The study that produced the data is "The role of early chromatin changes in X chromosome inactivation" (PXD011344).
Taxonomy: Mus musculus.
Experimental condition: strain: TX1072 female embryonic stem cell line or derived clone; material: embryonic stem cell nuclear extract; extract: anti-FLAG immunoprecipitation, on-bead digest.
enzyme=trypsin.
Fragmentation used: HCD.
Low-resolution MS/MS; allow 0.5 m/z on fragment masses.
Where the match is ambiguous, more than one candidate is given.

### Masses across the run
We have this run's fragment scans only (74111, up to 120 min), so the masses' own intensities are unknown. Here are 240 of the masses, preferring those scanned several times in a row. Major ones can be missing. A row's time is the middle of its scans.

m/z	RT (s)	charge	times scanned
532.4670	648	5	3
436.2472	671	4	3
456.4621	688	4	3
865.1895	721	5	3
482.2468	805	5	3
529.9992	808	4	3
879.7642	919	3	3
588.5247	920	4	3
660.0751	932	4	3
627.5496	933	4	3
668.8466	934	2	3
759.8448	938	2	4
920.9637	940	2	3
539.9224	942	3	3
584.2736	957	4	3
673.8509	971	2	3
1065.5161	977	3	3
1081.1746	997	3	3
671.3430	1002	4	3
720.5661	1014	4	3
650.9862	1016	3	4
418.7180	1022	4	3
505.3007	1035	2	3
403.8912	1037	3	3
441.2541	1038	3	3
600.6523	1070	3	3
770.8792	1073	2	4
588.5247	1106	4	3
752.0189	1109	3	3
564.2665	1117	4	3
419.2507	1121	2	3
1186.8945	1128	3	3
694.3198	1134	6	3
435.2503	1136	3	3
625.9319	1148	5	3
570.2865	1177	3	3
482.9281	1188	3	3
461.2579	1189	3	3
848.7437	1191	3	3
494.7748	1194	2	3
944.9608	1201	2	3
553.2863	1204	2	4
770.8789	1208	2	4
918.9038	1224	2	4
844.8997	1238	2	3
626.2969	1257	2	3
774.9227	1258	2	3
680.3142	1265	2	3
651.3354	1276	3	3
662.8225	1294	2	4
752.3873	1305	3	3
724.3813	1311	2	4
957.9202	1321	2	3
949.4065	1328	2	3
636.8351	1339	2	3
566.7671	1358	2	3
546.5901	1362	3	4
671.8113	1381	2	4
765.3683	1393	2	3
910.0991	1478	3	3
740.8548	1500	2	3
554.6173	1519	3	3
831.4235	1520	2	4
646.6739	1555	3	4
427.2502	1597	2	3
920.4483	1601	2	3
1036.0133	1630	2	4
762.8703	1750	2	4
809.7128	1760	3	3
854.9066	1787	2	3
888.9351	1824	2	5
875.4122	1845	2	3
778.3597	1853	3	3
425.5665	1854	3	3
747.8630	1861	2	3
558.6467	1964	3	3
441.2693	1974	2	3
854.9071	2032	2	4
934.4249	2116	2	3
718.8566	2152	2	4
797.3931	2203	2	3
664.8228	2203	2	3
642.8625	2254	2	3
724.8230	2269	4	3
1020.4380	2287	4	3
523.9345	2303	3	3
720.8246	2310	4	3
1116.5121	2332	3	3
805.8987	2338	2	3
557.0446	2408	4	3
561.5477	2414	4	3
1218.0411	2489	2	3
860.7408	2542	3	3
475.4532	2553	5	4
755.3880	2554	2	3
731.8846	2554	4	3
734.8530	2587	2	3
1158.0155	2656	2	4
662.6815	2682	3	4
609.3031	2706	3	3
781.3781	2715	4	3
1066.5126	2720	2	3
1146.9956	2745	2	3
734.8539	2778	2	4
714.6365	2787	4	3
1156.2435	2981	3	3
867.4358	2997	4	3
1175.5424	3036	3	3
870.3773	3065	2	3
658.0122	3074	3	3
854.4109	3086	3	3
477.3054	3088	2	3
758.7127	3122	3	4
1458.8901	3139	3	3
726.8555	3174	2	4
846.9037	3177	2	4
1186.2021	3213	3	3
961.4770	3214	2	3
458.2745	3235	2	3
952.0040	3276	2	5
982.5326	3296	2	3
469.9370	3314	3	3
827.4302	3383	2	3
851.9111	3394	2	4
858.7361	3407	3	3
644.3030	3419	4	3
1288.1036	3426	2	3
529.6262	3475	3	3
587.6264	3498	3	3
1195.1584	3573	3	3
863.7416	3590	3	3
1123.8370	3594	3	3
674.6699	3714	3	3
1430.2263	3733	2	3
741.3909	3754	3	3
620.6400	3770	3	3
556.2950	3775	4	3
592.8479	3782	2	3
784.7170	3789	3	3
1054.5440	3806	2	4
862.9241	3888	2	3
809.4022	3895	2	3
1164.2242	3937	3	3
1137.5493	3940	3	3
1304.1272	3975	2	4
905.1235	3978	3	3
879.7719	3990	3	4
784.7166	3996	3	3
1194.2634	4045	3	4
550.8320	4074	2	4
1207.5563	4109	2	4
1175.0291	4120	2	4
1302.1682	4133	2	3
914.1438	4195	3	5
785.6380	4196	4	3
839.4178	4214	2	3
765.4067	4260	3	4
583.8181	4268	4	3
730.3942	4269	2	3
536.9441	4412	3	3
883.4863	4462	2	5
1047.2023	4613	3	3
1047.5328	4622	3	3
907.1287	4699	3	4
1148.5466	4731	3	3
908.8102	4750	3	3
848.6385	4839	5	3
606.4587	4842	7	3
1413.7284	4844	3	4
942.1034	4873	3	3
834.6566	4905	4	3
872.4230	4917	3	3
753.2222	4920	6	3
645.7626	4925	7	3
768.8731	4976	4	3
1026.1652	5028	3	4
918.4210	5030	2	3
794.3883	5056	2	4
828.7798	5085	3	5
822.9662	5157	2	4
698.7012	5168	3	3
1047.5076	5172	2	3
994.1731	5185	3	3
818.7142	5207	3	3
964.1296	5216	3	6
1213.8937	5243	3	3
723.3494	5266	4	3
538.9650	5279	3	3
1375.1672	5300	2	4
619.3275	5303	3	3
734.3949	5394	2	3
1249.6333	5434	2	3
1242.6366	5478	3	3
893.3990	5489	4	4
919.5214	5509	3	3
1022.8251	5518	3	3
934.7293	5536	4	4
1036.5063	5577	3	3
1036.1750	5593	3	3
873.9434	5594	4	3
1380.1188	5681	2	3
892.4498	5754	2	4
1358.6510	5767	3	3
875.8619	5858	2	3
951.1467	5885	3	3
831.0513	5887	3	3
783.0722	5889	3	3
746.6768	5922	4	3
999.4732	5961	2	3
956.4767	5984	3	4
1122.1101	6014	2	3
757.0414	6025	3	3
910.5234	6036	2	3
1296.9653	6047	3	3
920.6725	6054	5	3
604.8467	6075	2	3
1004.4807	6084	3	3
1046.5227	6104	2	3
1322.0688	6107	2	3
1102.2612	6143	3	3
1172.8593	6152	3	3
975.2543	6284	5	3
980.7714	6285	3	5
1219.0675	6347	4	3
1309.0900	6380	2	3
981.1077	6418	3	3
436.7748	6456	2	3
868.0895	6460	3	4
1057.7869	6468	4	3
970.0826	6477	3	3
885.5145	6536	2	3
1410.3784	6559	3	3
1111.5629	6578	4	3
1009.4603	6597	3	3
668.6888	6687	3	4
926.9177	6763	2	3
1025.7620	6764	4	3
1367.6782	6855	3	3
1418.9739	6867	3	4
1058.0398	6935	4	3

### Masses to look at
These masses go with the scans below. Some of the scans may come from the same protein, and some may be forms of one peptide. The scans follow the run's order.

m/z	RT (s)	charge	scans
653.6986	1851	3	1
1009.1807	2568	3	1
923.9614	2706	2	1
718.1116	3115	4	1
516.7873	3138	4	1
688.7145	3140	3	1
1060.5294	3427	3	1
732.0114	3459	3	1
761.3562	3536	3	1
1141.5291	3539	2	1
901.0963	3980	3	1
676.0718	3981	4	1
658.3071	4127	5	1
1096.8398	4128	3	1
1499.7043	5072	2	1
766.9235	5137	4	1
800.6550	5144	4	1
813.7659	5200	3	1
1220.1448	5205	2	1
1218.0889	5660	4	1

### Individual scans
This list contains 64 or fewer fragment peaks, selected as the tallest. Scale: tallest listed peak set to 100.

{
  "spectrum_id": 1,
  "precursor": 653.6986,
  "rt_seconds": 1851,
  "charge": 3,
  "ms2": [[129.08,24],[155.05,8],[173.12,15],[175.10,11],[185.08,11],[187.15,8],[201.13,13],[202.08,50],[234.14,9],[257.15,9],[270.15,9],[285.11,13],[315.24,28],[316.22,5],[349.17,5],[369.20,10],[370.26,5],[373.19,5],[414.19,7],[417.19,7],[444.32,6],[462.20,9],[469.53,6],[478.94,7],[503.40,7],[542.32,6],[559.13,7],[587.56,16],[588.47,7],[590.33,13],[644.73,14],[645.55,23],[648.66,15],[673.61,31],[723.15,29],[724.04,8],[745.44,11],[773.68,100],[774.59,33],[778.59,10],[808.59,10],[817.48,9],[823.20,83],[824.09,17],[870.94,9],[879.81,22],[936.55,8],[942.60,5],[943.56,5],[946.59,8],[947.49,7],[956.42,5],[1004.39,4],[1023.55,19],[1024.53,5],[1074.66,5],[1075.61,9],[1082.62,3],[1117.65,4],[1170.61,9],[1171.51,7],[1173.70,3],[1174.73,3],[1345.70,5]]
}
Ions assigned: y1 +R (175.10); y4 +TVS (462.20); y5 +K (590.33); y7 +IN (817.48); y8 +E (946.59); y9 +K (1074.66); y10 +V (1173.70); y10(2+) (587.56); y11(2+) +D (644.73); y12 +G (1345.70); y12(2+) (673.61); y13(2+) +V (723.15); y14(2+) +T (773.68); y15(2+) +V (823.20); y16(2+) +I (879.81); y17(2+) +N (936.55); b2 +SN (202.08); b3 +I (315.24); b4 +V (414.19); y4-18 (444.32); b2-17 (185.08)
Best candidate: SNIVTVGDVKEINKTVSR (99%)
Source protein: Utrophin (Utrn, E9Q6R7)

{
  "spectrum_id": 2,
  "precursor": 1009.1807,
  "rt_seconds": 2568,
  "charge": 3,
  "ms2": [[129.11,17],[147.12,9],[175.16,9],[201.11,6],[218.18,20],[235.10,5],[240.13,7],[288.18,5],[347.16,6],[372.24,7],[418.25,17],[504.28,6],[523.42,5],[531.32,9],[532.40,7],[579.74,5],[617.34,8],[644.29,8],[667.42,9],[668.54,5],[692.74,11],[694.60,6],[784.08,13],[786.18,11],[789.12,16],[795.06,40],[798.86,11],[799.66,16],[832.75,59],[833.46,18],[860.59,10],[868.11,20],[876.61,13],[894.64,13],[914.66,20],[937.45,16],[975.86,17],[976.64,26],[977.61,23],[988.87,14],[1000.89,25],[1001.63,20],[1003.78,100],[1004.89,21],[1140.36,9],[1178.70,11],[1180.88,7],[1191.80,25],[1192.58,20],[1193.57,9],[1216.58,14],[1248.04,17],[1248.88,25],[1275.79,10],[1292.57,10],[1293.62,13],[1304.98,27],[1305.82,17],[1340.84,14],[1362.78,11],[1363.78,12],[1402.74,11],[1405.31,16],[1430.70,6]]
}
Ions assigned: y1 +K (147.12); y2 +A (218.18); y3 +E (347.16); y4 +A (418.25); y5 +I (531.32); y6 +L (644.29); y8 +SE (860.59); y12 (1292.57); y14(2+) +HH (784.08); y15(2+) +P (832.75); b5 (523.42); b7 +GS (667.42); b10 +PPD (976.64); b13 +SIV (1275.79); b14 +S (1362.78); b16(2+) +PH (798.86); b23(3+) (795.06); b25(2+) +LI (1304.98); y1-18 or a1 (129.11); y11 or b23(2+) (1191.80); b7 13C (668.54); b14 13C (1363.78)
Best candidate: RGLPVGSPPDSIVSPHHTSEDSELIAEAK (99%)
Source protein: Utrophin (Utrn, E9Q6R7)

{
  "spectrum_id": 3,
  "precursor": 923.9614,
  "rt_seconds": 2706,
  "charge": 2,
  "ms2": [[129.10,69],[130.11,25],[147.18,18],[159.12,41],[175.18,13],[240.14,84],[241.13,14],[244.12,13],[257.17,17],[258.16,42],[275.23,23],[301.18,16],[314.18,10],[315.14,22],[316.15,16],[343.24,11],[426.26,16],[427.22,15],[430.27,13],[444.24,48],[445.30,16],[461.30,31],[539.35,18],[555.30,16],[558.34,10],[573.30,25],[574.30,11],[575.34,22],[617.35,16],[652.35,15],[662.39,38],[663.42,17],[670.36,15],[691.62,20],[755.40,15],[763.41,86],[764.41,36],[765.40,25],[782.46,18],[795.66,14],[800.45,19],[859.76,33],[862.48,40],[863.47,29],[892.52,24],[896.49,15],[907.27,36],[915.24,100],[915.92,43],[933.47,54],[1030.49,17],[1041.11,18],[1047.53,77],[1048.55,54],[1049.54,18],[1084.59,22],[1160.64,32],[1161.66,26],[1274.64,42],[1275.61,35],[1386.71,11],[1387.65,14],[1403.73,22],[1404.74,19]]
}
Ions assigned: y1 +K (147.18); y2 +Q (275.23); y3 +W (461.30); y4 +N (575.34); y5 +S (662.39); y6 +T (763.41); y7 +V (862.48); y8 +A (933.47); y9 +N (1047.53); y10 +L (1160.64); y11 +N (1274.64); y12 +E (1403.73); y13(2+) +W (795.66); y14(2+) +K (859.76); b2 +EK (258.16); b3 +W (444.24); b4 +E (573.30); b6 +NL (800.45); b9 +NAV (1084.59); b12 +TSN (1386.71); y1-18 (129.10); y2-18 (257.17); y4-17 (558.34); y9-17 (1030.49); b2-18 (240.14); b3-18 (426.26); b4-18 (555.30); b5-17 (670.36); b6-18 (782.46); b7-18 (896.49); p-18(2+) (915.24); imm W (159.12); b3 13C (445.30); b4 13C (574.30); y5 13C (663.42); y6 13C (764.41); y7 13C (863.47); y9 13C (1048.55); y10 13C (1161.66); y11 13C (1275.61); y12 13C (1404.74)
Best candidate: EKWENLNAVTSNWQK (99%)
Source protein: Utrophin (Utrn, E9Q6R7)

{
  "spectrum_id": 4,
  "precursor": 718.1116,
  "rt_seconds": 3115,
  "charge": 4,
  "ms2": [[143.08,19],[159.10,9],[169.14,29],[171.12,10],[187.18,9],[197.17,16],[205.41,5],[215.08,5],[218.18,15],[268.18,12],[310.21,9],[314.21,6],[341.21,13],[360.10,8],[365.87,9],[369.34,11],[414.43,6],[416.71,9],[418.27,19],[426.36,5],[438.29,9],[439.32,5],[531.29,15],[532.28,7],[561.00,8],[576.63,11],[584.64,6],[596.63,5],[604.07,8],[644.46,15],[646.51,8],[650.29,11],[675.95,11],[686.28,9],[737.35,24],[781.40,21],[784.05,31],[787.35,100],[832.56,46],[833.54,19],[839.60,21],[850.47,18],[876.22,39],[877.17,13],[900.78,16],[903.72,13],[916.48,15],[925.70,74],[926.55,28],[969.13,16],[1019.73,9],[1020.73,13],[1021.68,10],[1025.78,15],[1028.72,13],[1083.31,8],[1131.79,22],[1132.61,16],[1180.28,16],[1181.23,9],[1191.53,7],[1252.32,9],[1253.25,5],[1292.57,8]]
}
Against scan 2, this peptide measures about 156.10 Da lighter. The peaks in common include scan 2's y2, y4, y5, y6, y12, y14(2+) and y15(2+).
Ions assigned: y2 +AK (218.18); y4 +AE (418.27); y5 +I (531.29); y6 +L (644.46); y11 (1191.53); y11(2+) (596.63); y12 +T (1292.57); y14(2+) +HH (784.05); y15(2+) +P (832.56); y16(2+) +S (876.22); y16(3+) (584.64); y17(2+) +V (925.70); y19(2+) +SI (1025.78); y20(2+) +D (1083.31); y21(2+) +P (1131.79); y22(2+) +P (1180.28); y22(3+) (787.35); y24(2+) +GS (1252.32); y26(3+) +PV (900.78); b2 +GL (171.12); b3 +P (268.18); b11 (1020.73); b13(2+) +VS (604.07); y17-18(2+) (916.48); a2 (143.08); b11 13C (1021.68)
Best candidate: GLPVGSPPDSIVSPHHTSEDSELIAEAK (99%)
Source protein: Utrophin (Utrn, E9Q6R7)

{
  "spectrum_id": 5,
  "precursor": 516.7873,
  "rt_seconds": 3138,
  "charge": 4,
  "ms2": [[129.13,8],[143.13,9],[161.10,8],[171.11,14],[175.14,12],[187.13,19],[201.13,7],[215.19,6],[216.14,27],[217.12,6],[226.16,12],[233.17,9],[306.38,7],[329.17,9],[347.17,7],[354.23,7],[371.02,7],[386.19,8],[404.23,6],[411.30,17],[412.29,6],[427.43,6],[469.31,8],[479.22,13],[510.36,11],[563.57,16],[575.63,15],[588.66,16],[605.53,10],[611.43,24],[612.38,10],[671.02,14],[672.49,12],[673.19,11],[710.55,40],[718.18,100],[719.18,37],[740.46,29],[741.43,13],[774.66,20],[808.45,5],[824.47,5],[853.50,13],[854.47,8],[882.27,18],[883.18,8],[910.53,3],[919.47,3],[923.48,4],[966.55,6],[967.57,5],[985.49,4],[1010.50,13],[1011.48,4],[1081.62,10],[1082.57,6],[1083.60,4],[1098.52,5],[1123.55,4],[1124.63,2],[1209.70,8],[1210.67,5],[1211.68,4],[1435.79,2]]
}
Ions assigned: y1 +R (175.14); y3 +HV (411.30); y4 +V (510.36); y5 +T (611.43); y5(2+) (306.38); y6 +E (740.46); y7 +L (853.50); y7(2+) (427.43); y9 +DL (1081.62); y10 +K (1209.70); y10(2+) (605.53); y12(2+) +PQ (718.18); y12(3+) (479.22); y13(2+) +I (774.66); y15(2+) +SQ (882.27); y15(3+) (588.66); b2 +LG (171.11); b10 (1098.52); b11 +L (1211.68); b13-18 (1435.79); a2 (143.13); y3 13C (412.29); y6 13C (741.43); y7 13C (854.47); y9 13C (1082.57); y10 13C (1210.67)
Best candidate: LGMSQIPQKDLLETVHVR (99%)
Source protein: Utrophin (Utrn, E9Q6R7)

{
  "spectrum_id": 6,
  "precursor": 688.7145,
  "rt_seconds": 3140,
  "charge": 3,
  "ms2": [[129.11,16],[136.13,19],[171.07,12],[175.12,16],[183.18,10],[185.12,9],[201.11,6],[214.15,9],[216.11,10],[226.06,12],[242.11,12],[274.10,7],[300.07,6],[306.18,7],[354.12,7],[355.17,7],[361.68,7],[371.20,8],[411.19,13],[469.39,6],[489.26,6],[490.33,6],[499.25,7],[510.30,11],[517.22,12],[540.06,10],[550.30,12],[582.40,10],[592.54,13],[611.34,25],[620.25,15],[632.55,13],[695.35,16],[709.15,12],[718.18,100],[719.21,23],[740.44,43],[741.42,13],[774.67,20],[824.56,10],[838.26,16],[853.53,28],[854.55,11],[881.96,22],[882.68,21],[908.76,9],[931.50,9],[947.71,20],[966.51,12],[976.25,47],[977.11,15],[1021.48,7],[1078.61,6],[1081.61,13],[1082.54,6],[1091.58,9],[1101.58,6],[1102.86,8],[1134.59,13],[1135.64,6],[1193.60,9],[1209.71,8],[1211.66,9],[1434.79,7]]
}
Same neutral mass as scan 5, in a different charge state and at about the same time. Shared peaks include scan 5's y5(2+), y6, y7, y9, y10, y12(2+), y13(2+) and y15(2+).
Ions assigned: y1 +R (175.12); y3 +HV (411.19); y4 +V (510.30); y5 +T (611.34); y5(2+) (306.18); y6 +E (740.44); y7 +L (853.53); y8 +L (966.51); y9 +D (1081.61); y10 +K (1209.71); y12 +PQ (1434.79); y12(2+) (718.18); y13(2+) +I (774.67); y15(2+) +SQ (881.96); y16(2+) +M (947.71); y17(2+) +G (976.25); b2 +LG (171.07); b5 +MSQ (517.22); b11 (1211.66); b4-18 (371.20); b5-18 (499.25); b11-18 (1193.60); a5 (489.26); y6 13C (741.42); y7 13C (854.55); y9 13C (1082.54)
Best candidate: LGMSQIPQKDLLETVHVR (99%)
Source protein: Utrophin (Utrn, E9Q6R7)

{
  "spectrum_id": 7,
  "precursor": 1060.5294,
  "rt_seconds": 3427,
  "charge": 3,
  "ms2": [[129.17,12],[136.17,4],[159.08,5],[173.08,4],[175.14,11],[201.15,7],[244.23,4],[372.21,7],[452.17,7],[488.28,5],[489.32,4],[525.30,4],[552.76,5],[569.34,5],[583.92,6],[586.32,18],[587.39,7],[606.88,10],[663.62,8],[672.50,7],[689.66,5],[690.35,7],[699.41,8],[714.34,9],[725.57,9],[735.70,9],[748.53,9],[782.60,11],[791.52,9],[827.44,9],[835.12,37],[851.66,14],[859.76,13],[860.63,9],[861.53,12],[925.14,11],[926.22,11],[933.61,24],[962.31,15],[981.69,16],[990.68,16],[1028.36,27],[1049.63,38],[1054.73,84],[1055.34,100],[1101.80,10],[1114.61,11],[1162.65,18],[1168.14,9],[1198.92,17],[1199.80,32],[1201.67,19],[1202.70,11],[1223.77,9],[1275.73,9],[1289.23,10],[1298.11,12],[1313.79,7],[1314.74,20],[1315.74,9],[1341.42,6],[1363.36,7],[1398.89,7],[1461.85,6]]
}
Ions assigned: y1 +R (175.14); y4 +PWQ (586.32); y5 +L (699.41); y6 +Q (827.44); y9 +TSV (1114.61); y10 +S (1201.67); y11 +L (1314.74); y12 +F (1461.85); y18(2+) (1028.36); y19(2+) +F (1101.80); y23(2+) (1341.42); b14(2+) (791.52); b16(2+) +HF (933.61); b23(2+) (1298.11); y4-17 (569.34); b6-17 (690.35); b14-18(2+) (782.60); b21-18(2+) (1168.14); p-18(3+) (1054.73); imm W (159.08); y4 13C (587.39); y10 13C (1202.70); y11 13C (1315.74)
Best candidate: QLQEAHRDFGPSSQHFLSTSVQLPWQR (99%)
Source protein: Utrophin (Utrn, E9Q6R7)

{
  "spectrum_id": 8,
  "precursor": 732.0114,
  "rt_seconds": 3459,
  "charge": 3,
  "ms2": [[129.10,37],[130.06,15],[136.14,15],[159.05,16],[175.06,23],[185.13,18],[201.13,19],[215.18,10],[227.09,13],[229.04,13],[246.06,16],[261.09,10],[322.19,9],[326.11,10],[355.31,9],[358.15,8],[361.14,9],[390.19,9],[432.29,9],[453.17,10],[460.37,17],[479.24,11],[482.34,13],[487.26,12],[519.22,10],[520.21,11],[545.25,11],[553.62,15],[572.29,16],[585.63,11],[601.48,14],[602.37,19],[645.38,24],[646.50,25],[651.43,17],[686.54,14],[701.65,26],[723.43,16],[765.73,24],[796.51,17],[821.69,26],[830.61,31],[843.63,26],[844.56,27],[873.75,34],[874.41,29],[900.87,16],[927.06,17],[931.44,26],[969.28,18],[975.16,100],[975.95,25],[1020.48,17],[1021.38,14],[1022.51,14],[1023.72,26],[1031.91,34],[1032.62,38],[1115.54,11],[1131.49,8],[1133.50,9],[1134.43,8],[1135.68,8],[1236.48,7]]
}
Ions assigned: y1 +R (175.06); y5 (602.37); y11(2+) (701.65); y13(2+) +EE (830.61); y14(2+) +S (873.75); y15(2+) +D (931.44); y16(2+) +S (975.16); y17(2+) +N (1031.91); b2 +MN (246.06); b10 (1135.68); b11(2+) +R (646.50); b2-17 (229.04); imm W (159.05)
Best candidate: MNSDSEELTQRWDSLVQR (99%)
Source protein: Utrophin (Utrn, E9Q6R7)

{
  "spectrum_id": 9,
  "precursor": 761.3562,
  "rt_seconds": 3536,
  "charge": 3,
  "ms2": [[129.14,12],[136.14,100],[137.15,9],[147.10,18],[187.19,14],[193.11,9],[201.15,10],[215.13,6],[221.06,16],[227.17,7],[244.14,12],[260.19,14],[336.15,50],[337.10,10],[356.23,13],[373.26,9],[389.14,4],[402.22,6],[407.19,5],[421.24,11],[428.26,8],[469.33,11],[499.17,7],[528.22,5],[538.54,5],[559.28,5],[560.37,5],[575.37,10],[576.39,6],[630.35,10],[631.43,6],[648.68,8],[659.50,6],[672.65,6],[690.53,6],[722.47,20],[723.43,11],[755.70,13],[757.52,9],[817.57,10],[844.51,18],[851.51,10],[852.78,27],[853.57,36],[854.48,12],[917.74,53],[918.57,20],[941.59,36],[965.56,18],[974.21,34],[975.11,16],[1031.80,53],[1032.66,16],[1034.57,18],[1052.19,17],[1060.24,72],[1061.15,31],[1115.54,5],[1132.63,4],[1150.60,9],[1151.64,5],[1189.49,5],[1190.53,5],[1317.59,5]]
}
Ions assigned: y1 +K (147.10); y2 +I (260.19); y3 +I (373.26); y3(2+) (187.19); y5 +SD (575.37); y6 +F (722.47); y7 +E (851.51); y8 +N (965.56); y10 +GQ (1150.60); y14(2+) (817.57); y15(2+) +A (852.78); y16(2+) +E (917.74); y17(2+) +L (974.21); y18(2+) +D (1031.80); y19(2+) +G (1060.24); b2 +YG (221.06); b3 +D (336.15); b11 (1189.49); b12 +Q (1317.59); b12(2+) (659.50); y1-18 (129.14); y3-17 (356.23); b10-17 (1115.54); a2 (193.11); a4 (421.24); p-18(3+) (755.70); imm Y (136.14); y6 13C (723.43); y10 13C (1151.64); b11 13C (1190.53)
Best candidate: YGDLEARPDDGQNEFSDIIK (99%)
Source protein: Utrophin (Utrn, E9Q6R7)

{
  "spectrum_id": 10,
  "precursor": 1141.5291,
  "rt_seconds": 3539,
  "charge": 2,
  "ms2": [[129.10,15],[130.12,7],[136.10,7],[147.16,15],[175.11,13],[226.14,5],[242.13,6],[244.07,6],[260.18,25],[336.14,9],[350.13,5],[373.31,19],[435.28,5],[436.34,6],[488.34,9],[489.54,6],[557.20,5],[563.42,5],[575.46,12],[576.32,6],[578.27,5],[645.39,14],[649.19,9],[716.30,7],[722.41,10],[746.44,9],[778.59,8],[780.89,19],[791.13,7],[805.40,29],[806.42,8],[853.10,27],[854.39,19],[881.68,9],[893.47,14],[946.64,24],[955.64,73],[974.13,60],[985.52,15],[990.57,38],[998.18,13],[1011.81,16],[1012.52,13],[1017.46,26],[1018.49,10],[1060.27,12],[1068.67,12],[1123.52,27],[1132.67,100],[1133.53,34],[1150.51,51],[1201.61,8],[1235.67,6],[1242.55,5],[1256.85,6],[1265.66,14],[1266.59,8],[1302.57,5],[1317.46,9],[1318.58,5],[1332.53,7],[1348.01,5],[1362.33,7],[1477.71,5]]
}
Same neutral mass as scan 9, at another charge and at about the same time. The peaks in common include that scan's y2, y3, y5, y6, y10, y15(2+), y17(2+) and y19(2+).
Ions assigned: y1 +K (147.16); y2 +I (260.18); y3 +I (373.31); y4 +D (488.34); y5 +S (575.46); y6 +F (722.41); y10 (1150.51); y11 +D (1265.66); y13 +PD (1477.71); y15(2+) +AR (853.10); y17(2+) +LE (974.13); y19(2+) +GD (1060.27); b3 +YGD (336.14); b5 +LE (578.27); b6 +A (649.19); b7 +R (805.40); b9 +PD (1017.46); b12 +DGQ (1317.46); b13(2+) +N (716.30); b14(2+) +E (780.89); b15(2+) +F (854.39); b17(2+) +SD (955.64); b19(2+) +II (1068.67); y1-18 (129.10); y2-18 (242.13); p-18(2+) (1132.67); y5 13C (576.32); b7 13C (806.42); b9 13C (1018.49); y11 13C (1266.59); b12 13C (1318.58)
Best candidate: YGDLEARPDDGQNEFSDIIK (99%)
Source protein: Utrophin (Utrn, E9Q6R7)

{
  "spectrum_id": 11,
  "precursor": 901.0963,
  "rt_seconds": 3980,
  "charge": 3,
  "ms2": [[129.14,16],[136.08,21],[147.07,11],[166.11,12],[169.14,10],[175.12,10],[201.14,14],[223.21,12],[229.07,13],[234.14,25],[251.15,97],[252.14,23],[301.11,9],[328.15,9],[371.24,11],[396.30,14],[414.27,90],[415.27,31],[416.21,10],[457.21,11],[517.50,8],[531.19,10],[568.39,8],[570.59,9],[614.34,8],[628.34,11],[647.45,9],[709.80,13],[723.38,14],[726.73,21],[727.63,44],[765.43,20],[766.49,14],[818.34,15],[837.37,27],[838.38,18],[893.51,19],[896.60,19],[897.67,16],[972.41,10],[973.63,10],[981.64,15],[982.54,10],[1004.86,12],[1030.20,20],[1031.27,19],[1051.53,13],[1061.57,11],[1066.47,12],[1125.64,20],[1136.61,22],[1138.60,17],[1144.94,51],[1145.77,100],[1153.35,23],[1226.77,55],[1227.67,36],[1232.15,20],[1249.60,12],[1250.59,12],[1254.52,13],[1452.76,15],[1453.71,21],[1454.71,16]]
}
Ions assigned: y1 +K (147.07); y6 (765.43); y9 +GED (1066.47); y11 +TS (1254.52); y13 +PT (1452.76); y13(2+) (726.73); b2 +LH (251.15); b3 +Y (414.27); b6(2+) +PMV (371.24); b8(2+) +EY (517.50); b10 +CI (1249.60); b14(2+) (818.34); y1-18 (129.14); b3-18 (396.30); b6-18 (723.38); a2 (223.21); a5 (614.34); b9 or y10-17 (1136.61); y20(2+) or b20-18(2+) (1144.94); imm Y (136.08); b3 13C (415.27)
Best candidate: LHYPMVEYCIPTTSGEDVRDFTK (99%)
Source protein: Utrophin (Utrn, E9Q6R7)

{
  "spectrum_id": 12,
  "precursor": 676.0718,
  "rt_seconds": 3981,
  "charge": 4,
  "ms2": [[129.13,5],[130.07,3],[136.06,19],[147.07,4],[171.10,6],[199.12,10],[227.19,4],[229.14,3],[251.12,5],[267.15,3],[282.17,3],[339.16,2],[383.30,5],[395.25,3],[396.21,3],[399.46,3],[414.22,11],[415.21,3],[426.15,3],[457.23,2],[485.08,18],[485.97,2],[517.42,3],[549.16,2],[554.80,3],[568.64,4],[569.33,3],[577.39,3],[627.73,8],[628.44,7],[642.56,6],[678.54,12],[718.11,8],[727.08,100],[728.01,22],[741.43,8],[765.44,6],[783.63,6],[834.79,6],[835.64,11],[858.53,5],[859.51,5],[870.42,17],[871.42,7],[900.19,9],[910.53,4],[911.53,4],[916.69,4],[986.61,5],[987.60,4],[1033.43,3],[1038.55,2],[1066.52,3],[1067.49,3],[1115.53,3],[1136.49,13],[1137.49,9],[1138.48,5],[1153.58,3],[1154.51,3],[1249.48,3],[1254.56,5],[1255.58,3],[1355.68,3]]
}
Same neutral mass as scan 11, in a different charge state and at about the same time. The peaks in common include scan 11's b2, b3, b10, y1, y6, y9, y11 and y13(2+).
Ions assigned: y1 +K (147.07); y3 +FT (395.25); y6 +VRD (765.44); y6(2+) (383.30); y9 +GED (1066.52); y10 +S (1153.58); y10(2+) (577.39); y11 +T (1254.56); y11(2+) (627.73); y12 +T (1355.68); y12(2+) (678.54); y13(2+) +P (727.08); y13(3+) (485.08); y14(2+) +I (783.63); b2 +LH (251.12); b3 +Y (414.22); b6 +PMV (741.43); b7 +E (870.42); b8 +Y (1033.43); b9 +C (1136.49); b10 +I (1249.48); y1-18 (129.13); y13-18(2+) (718.11); b3-18 (396.21); imm Y (136.06); b3 13C (415.21); b7 13C (871.42); b9 13C (1137.49); y10 13C (1154.51); y11 13C (1255.58)
Best candidate: LHYPMVEYCIPTTSGEDVRDFTK (99%)
Source protein: Utrophin (Utrn, E9Q6R7)

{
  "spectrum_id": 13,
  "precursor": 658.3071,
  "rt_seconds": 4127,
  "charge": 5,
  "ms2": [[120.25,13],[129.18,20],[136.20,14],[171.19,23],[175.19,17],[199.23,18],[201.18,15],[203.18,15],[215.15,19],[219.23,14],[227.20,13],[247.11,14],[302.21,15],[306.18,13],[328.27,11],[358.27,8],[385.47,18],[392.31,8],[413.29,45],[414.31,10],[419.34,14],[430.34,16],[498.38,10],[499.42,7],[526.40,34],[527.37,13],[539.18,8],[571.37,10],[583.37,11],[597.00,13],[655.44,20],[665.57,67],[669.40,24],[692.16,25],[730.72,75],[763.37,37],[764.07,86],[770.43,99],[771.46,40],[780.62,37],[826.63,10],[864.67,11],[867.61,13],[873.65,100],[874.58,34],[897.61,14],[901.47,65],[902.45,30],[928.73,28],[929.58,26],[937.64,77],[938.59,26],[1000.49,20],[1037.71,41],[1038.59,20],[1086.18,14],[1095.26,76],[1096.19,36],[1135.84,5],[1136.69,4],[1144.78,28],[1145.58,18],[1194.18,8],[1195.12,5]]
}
Ions assigned: y1 +R (175.19); y2 +M (306.18); y3 +L (419.34); y9(2+) (597.00); y10(2+) +H (665.57); y12(2+) +DD (780.62); y13(2+) +W (873.65); y14(2+) +Q (937.64); y16(2+) +SL (1037.71); y16(3+) (692.16); y17(2+) +D (1095.26); y17(3+) (730.72); y18(2+) +V (1144.78); y19(2+) +V (1194.18); b3 +RQQ (413.29); b4 +L (526.40); b5 +E (655.44); b5(2+) (328.27); b6 +D (770.43); b7 +M (901.47); b8 +V (1000.49); y17-18(2+) (1086.18); y18-18(2+) (1135.84); a1 (129.18); a4 (498.38); b3 13C (414.31); b4 13C (527.37); b6 13C (771.46); b7 13C (902.45)
Best candidate: RQQLEDMVVDSLQWDDHREETEELMR (99%)
Source protein: Utrophin (Utrn, E9Q6R7)

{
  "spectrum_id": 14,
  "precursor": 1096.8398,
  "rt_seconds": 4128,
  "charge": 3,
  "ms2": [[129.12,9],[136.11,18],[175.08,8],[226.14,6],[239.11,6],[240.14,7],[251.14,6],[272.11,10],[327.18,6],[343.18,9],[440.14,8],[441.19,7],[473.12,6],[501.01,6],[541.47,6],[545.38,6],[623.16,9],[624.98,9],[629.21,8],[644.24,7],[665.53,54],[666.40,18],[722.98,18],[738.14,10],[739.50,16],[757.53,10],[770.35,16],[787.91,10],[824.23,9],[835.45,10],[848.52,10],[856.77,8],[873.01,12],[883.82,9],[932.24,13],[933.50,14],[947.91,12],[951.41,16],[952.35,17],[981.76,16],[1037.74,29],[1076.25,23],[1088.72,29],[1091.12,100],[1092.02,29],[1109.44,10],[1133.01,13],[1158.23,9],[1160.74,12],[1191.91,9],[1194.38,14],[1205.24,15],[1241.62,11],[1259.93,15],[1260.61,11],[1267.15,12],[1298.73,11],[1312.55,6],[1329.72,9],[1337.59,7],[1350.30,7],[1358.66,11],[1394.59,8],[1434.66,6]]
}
Ions assigned: y1 +R (175.08); y10 (1329.72); y10(2+) (665.53); y11(2+) +D (722.98); y16(2+) (1037.74); y19(2+) +VVD (1194.38); y20(2+) +M (1259.93); b6 (770.35); b8(2+) +MV (501.01); y10-17 (1312.55); a1 (129.12)
Best candidate: RQQLEDMVVDSLQWDDHREETEELMR selected as M+1 (50%) or something unlisted (50%)
Source protein: Utrophin (Utrn, E9Q6R7), if the peptide is right

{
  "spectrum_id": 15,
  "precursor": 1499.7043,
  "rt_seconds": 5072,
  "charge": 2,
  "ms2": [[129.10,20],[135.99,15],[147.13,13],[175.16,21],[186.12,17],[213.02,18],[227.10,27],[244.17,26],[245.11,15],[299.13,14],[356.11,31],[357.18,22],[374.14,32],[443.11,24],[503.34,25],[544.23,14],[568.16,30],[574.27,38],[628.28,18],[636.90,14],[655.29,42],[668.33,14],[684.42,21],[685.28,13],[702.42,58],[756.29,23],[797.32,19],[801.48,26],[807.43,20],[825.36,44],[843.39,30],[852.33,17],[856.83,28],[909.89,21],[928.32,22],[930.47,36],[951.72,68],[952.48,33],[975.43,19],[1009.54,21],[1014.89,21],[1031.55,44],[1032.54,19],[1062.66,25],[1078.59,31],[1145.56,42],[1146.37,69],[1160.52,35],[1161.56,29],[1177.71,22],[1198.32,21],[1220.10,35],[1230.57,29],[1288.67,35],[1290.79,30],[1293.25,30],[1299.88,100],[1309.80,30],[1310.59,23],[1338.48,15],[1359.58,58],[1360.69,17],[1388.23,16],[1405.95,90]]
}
Ions assigned: y1 +K (147.13); y3 +NI (374.14); y4 +E (503.34); y5 +A (574.27); y6 +Q (702.42); y7 +V (801.48); y8 +E (930.47); y9 +T (1031.55); y10 +E (1160.52); y11 +Q (1288.67); y12 +A (1359.58); y19(2+) (1078.59); y23(2+) (1299.88); y25(2+) +PD (1405.95); b7 (756.29); b8 +S (843.39); y1-18 (129.10); y3-18 (356.11); y6-18 (684.42); y21-18(2+) (1177.71); y23-18(2+) (1290.79); b8-18 (825.36); y9 13C (1032.54); y10 13C (1161.56); y12 13C (1360.69)
Best candidate: STPDPEESPQELTDLAQETEVQAENIK (99%)
Source protein: Utrophin (Utrn, E9Q6R7)

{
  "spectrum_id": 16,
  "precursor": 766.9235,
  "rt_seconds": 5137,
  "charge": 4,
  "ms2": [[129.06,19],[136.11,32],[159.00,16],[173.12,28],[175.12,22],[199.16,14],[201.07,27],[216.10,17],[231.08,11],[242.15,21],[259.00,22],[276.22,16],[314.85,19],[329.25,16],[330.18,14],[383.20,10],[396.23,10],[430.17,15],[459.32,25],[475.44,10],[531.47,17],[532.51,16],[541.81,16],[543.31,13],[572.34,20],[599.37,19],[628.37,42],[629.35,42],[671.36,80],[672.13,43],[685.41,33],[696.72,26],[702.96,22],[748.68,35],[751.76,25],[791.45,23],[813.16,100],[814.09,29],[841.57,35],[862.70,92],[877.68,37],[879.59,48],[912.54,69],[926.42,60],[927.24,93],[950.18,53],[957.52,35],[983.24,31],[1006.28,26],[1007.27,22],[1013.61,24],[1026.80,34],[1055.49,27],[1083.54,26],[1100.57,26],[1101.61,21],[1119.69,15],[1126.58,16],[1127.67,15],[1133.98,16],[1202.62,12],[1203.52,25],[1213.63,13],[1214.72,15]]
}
Ions assigned: y1 +R (175.12); y4 +VNA (459.32); y5 +L (572.34); y6 +I (685.41); y10 (1126.58); y13(2+) +NVR (748.68); y14(2+) +E (813.16); y15(2+) +V (862.70); y16(2+) +Q (926.42); y17(2+) +L (983.24); y18(2+) +S (1026.80); y20(2+) +DA (1119.69); b3 +RLL (383.20); b5 +SE (599.37); b9 (1013.61); b10 +S (1100.57); b11 +L (1213.63); b12(2+) +Q (671.36); b20(2+) (1133.98); b10-17 (1083.54); a1 (129.06); a2 (242.15); b10 13C (1101.61)
Best candidate: RLLSELDDASLQVENVREQAIILVNAR (99%)
Source protein: Utrophin (Utrn, E9Q6R7)

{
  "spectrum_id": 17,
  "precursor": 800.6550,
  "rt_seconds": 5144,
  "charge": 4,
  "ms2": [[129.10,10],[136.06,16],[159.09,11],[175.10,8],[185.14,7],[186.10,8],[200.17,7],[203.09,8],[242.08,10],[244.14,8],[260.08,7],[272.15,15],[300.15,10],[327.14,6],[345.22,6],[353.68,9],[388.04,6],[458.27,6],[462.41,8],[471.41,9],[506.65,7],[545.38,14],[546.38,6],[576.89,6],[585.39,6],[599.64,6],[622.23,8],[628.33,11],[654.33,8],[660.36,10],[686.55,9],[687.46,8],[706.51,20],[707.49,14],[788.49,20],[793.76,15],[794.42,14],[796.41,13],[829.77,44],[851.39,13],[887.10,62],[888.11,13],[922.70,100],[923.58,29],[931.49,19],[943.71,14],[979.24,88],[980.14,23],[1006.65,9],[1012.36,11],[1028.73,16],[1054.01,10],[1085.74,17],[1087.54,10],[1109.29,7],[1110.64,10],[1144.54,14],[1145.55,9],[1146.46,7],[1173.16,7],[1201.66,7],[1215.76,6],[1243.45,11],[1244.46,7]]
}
Ions assigned: y1 +R (175.10); y4 +VLA (458.27); y5 +S (545.38); y6 +D (660.36); y7 +Q (788.49); y11 (1215.76); y12(2+) +R (686.55); y14(2+) +SQ (793.76); y15(2+) +A (829.77); y16(2+) +D (887.10); y17(2+) +A (922.70); y18(2+) +L (979.24); y19(2+) +V (1028.73); y20(2+) +N (1085.74); b2 +WL (300.15); b5 +QEA (628.33); b10 (1144.54); b16(2+) (851.39); a2 (272.15); a8 (931.49); p-18(4+) (796.41); imm W (159.09); y5 13C (546.38); b10 13C (1145.55)
Best candidate: WLQEAETTANVLADASQRENALQDSVLAR (99%)
Source protein: Utrophin (Utrn, E9Q6R7)

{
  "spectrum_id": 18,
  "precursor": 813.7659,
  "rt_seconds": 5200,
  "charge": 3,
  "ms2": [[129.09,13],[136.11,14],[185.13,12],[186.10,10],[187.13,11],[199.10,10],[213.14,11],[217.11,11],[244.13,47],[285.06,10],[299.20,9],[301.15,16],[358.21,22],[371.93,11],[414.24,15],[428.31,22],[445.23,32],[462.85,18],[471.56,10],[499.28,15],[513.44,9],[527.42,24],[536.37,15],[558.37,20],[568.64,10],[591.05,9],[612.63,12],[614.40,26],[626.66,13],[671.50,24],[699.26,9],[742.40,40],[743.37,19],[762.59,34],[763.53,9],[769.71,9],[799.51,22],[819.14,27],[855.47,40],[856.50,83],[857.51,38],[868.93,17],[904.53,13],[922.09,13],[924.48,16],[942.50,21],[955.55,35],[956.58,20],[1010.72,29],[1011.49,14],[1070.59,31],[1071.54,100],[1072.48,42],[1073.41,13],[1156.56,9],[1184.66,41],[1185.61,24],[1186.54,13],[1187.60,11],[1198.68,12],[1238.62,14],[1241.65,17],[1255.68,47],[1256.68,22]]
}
Ions assigned: y2 +PK (244.13); y3 +N (358.21); y4 +S (445.23); y5 +L (558.37); y6 +L (671.50); y7 +Q (799.51); y8 +G (856.50); y9 +V (955.55); y10 +D (1070.59); y11 +Q (1198.68); y12 +G (1255.68); b2 +RQ (285.06); b4 +TL (499.28); b5 +D (614.40); b6 +Q (742.40); b6(2+) (371.93); b7 +L (855.47); b8 +S (942.50); b9 +E (1071.54); b10 +I (1184.66); b11 +G (1241.65); y12-17 (1238.62); y17-18(2+) (904.53); b8-18 (924.48); a1 or y1-18 (129.09); b7(2+) or y4-17 (428.31); b6 13C (743.37); y8 13C (857.51); y9 13C (956.58); b9 13C (1072.48); b10 13C (1185.61); y12 13C (1256.68)
Best candidate: RQTLDQLSEIGQDVGQLLSNPK (99%)
Source protein: Utrophin (Utrn, E9Q6R7)

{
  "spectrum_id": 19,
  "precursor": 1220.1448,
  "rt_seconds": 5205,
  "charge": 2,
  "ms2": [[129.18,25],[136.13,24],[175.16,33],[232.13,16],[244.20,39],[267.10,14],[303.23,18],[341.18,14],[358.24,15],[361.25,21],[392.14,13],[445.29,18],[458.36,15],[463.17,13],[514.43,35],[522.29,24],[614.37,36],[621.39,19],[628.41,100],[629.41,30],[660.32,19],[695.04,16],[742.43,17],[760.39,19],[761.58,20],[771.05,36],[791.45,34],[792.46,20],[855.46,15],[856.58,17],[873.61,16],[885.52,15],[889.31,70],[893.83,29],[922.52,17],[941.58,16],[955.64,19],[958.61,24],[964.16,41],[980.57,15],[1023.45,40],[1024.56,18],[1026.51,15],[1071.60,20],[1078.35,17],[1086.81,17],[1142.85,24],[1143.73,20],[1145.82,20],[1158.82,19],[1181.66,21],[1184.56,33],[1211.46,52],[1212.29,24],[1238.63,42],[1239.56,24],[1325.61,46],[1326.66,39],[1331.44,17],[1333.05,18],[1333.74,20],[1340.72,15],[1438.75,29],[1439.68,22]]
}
Same neutral mass as scan 18, in a different charge state and at about the same time. Shared peaks include scan 18's b6, b7, b9, b10, y2, y4, y8 and y9.
Ions assigned: y2 +PK (244.20); y4 +SN (445.29); y8 (856.58); y9 +V (955.64); y12(2+) +GQD (628.41); y20(2+) (1078.35); b5 (614.37); b6 +Q (742.43); b7 +L (855.46); b9 +SE (1071.60); b10 +I (1184.56); b11(2+) +G (621.39); b17(2+) (941.58); y3-17 (341.18); y11-17 (1181.66); b2-18 (267.10); a1 or y1-18 (129.18); y3 or a3 (358.24); p-18(2+) (1211.46)
Best candidate: RQTLDQLSEIGQDVGQLLSNPK (99%)
Source protein: Utrophin (Utrn, E9Q6R7)

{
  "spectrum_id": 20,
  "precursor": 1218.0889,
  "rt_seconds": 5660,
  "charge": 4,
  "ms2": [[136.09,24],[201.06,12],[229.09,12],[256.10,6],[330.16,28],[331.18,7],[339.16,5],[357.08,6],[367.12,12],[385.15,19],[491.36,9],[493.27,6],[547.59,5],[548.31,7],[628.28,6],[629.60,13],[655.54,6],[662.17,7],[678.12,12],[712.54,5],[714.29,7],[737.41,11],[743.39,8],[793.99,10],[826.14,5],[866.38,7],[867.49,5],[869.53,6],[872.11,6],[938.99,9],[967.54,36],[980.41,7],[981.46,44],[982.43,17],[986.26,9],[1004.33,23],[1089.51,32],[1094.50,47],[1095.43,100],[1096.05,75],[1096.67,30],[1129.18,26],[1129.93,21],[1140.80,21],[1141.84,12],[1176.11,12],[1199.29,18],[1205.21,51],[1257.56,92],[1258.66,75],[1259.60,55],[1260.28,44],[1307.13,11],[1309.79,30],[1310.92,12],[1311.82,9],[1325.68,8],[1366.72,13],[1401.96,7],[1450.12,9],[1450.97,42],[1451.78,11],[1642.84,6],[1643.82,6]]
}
Ions assigned: none made
Best candidate: not identified

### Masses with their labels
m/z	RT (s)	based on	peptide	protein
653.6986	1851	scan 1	SNIVTVGDVKEINKTVSR	Utrn
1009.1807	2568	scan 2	RGLPVGSPPDSIVSPHHTSEDSELIAEAK	Utrn
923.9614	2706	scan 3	EKWENLNAVTSNWQK	Utrn
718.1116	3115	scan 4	GLPVGSPPDSIVSPHHTSEDSELIAEAK	Utrn
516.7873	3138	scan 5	LGMSQIPQKDLLETVHVR	Utrn
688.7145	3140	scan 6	LGMSQIPQKDLLETVHVR	Utrn
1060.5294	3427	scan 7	QLQEAHRDFGPSSQHFLSTSVQLPWQR	Utrn
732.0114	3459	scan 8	MNSDSEELTQRWDSLVQR	Utrn
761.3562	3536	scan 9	YGDLEARPDDGQNEFSDIIK	Utrn
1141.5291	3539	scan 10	YGDLEARPDDGQNEFSDIIK	Utrn
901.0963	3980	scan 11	LHYPMVEYCIPTTSGEDVRDFTK	Utrn
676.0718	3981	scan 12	LHYPMVEYCIPTTSGEDVRDFTK	Utrn
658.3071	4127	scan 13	RQQLEDMVVDSLQWDDHREETEELMR	Utrn
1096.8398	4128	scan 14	RQQLEDMVVDSLQWDDHREETEELMR selected as M+1 (only a guess)	Utrn, if the peptide is right
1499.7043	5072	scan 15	STPDPEESPQELTDLAQETEVQAENIK	Utrn
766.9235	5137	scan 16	RLLSELDDASLQVENVREQAIILVNAR	Utrn
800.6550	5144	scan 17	WLQEAETTANVLADASQRENALQDSVLAR	Utrn
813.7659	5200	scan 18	RQTLDQLSEIGQDVGQLLSNPK	Utrn
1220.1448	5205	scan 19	RQTLDQLSEIGQDVGQLLSNPK	Utrn
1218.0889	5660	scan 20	unlabelled	-

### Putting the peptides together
- Scans 1, 2, 3, 4, 5, 6, 7, 8, 9, 10, 11, 12, 13, 15, 16, 17, 18 and 19: 14 peptides of Utrophin (Utrn, E9Q6R7). These scans cover residues 4-23, 584-605, 610-627, 642-659, 1692-1718, 2111-2137, 2249-2266, 2326-2351, 2456-2484, 2668-2682, 2792-2818, 3107-3129 and 3289-3317 of its 3430 residues. Scan 14 may belong here too.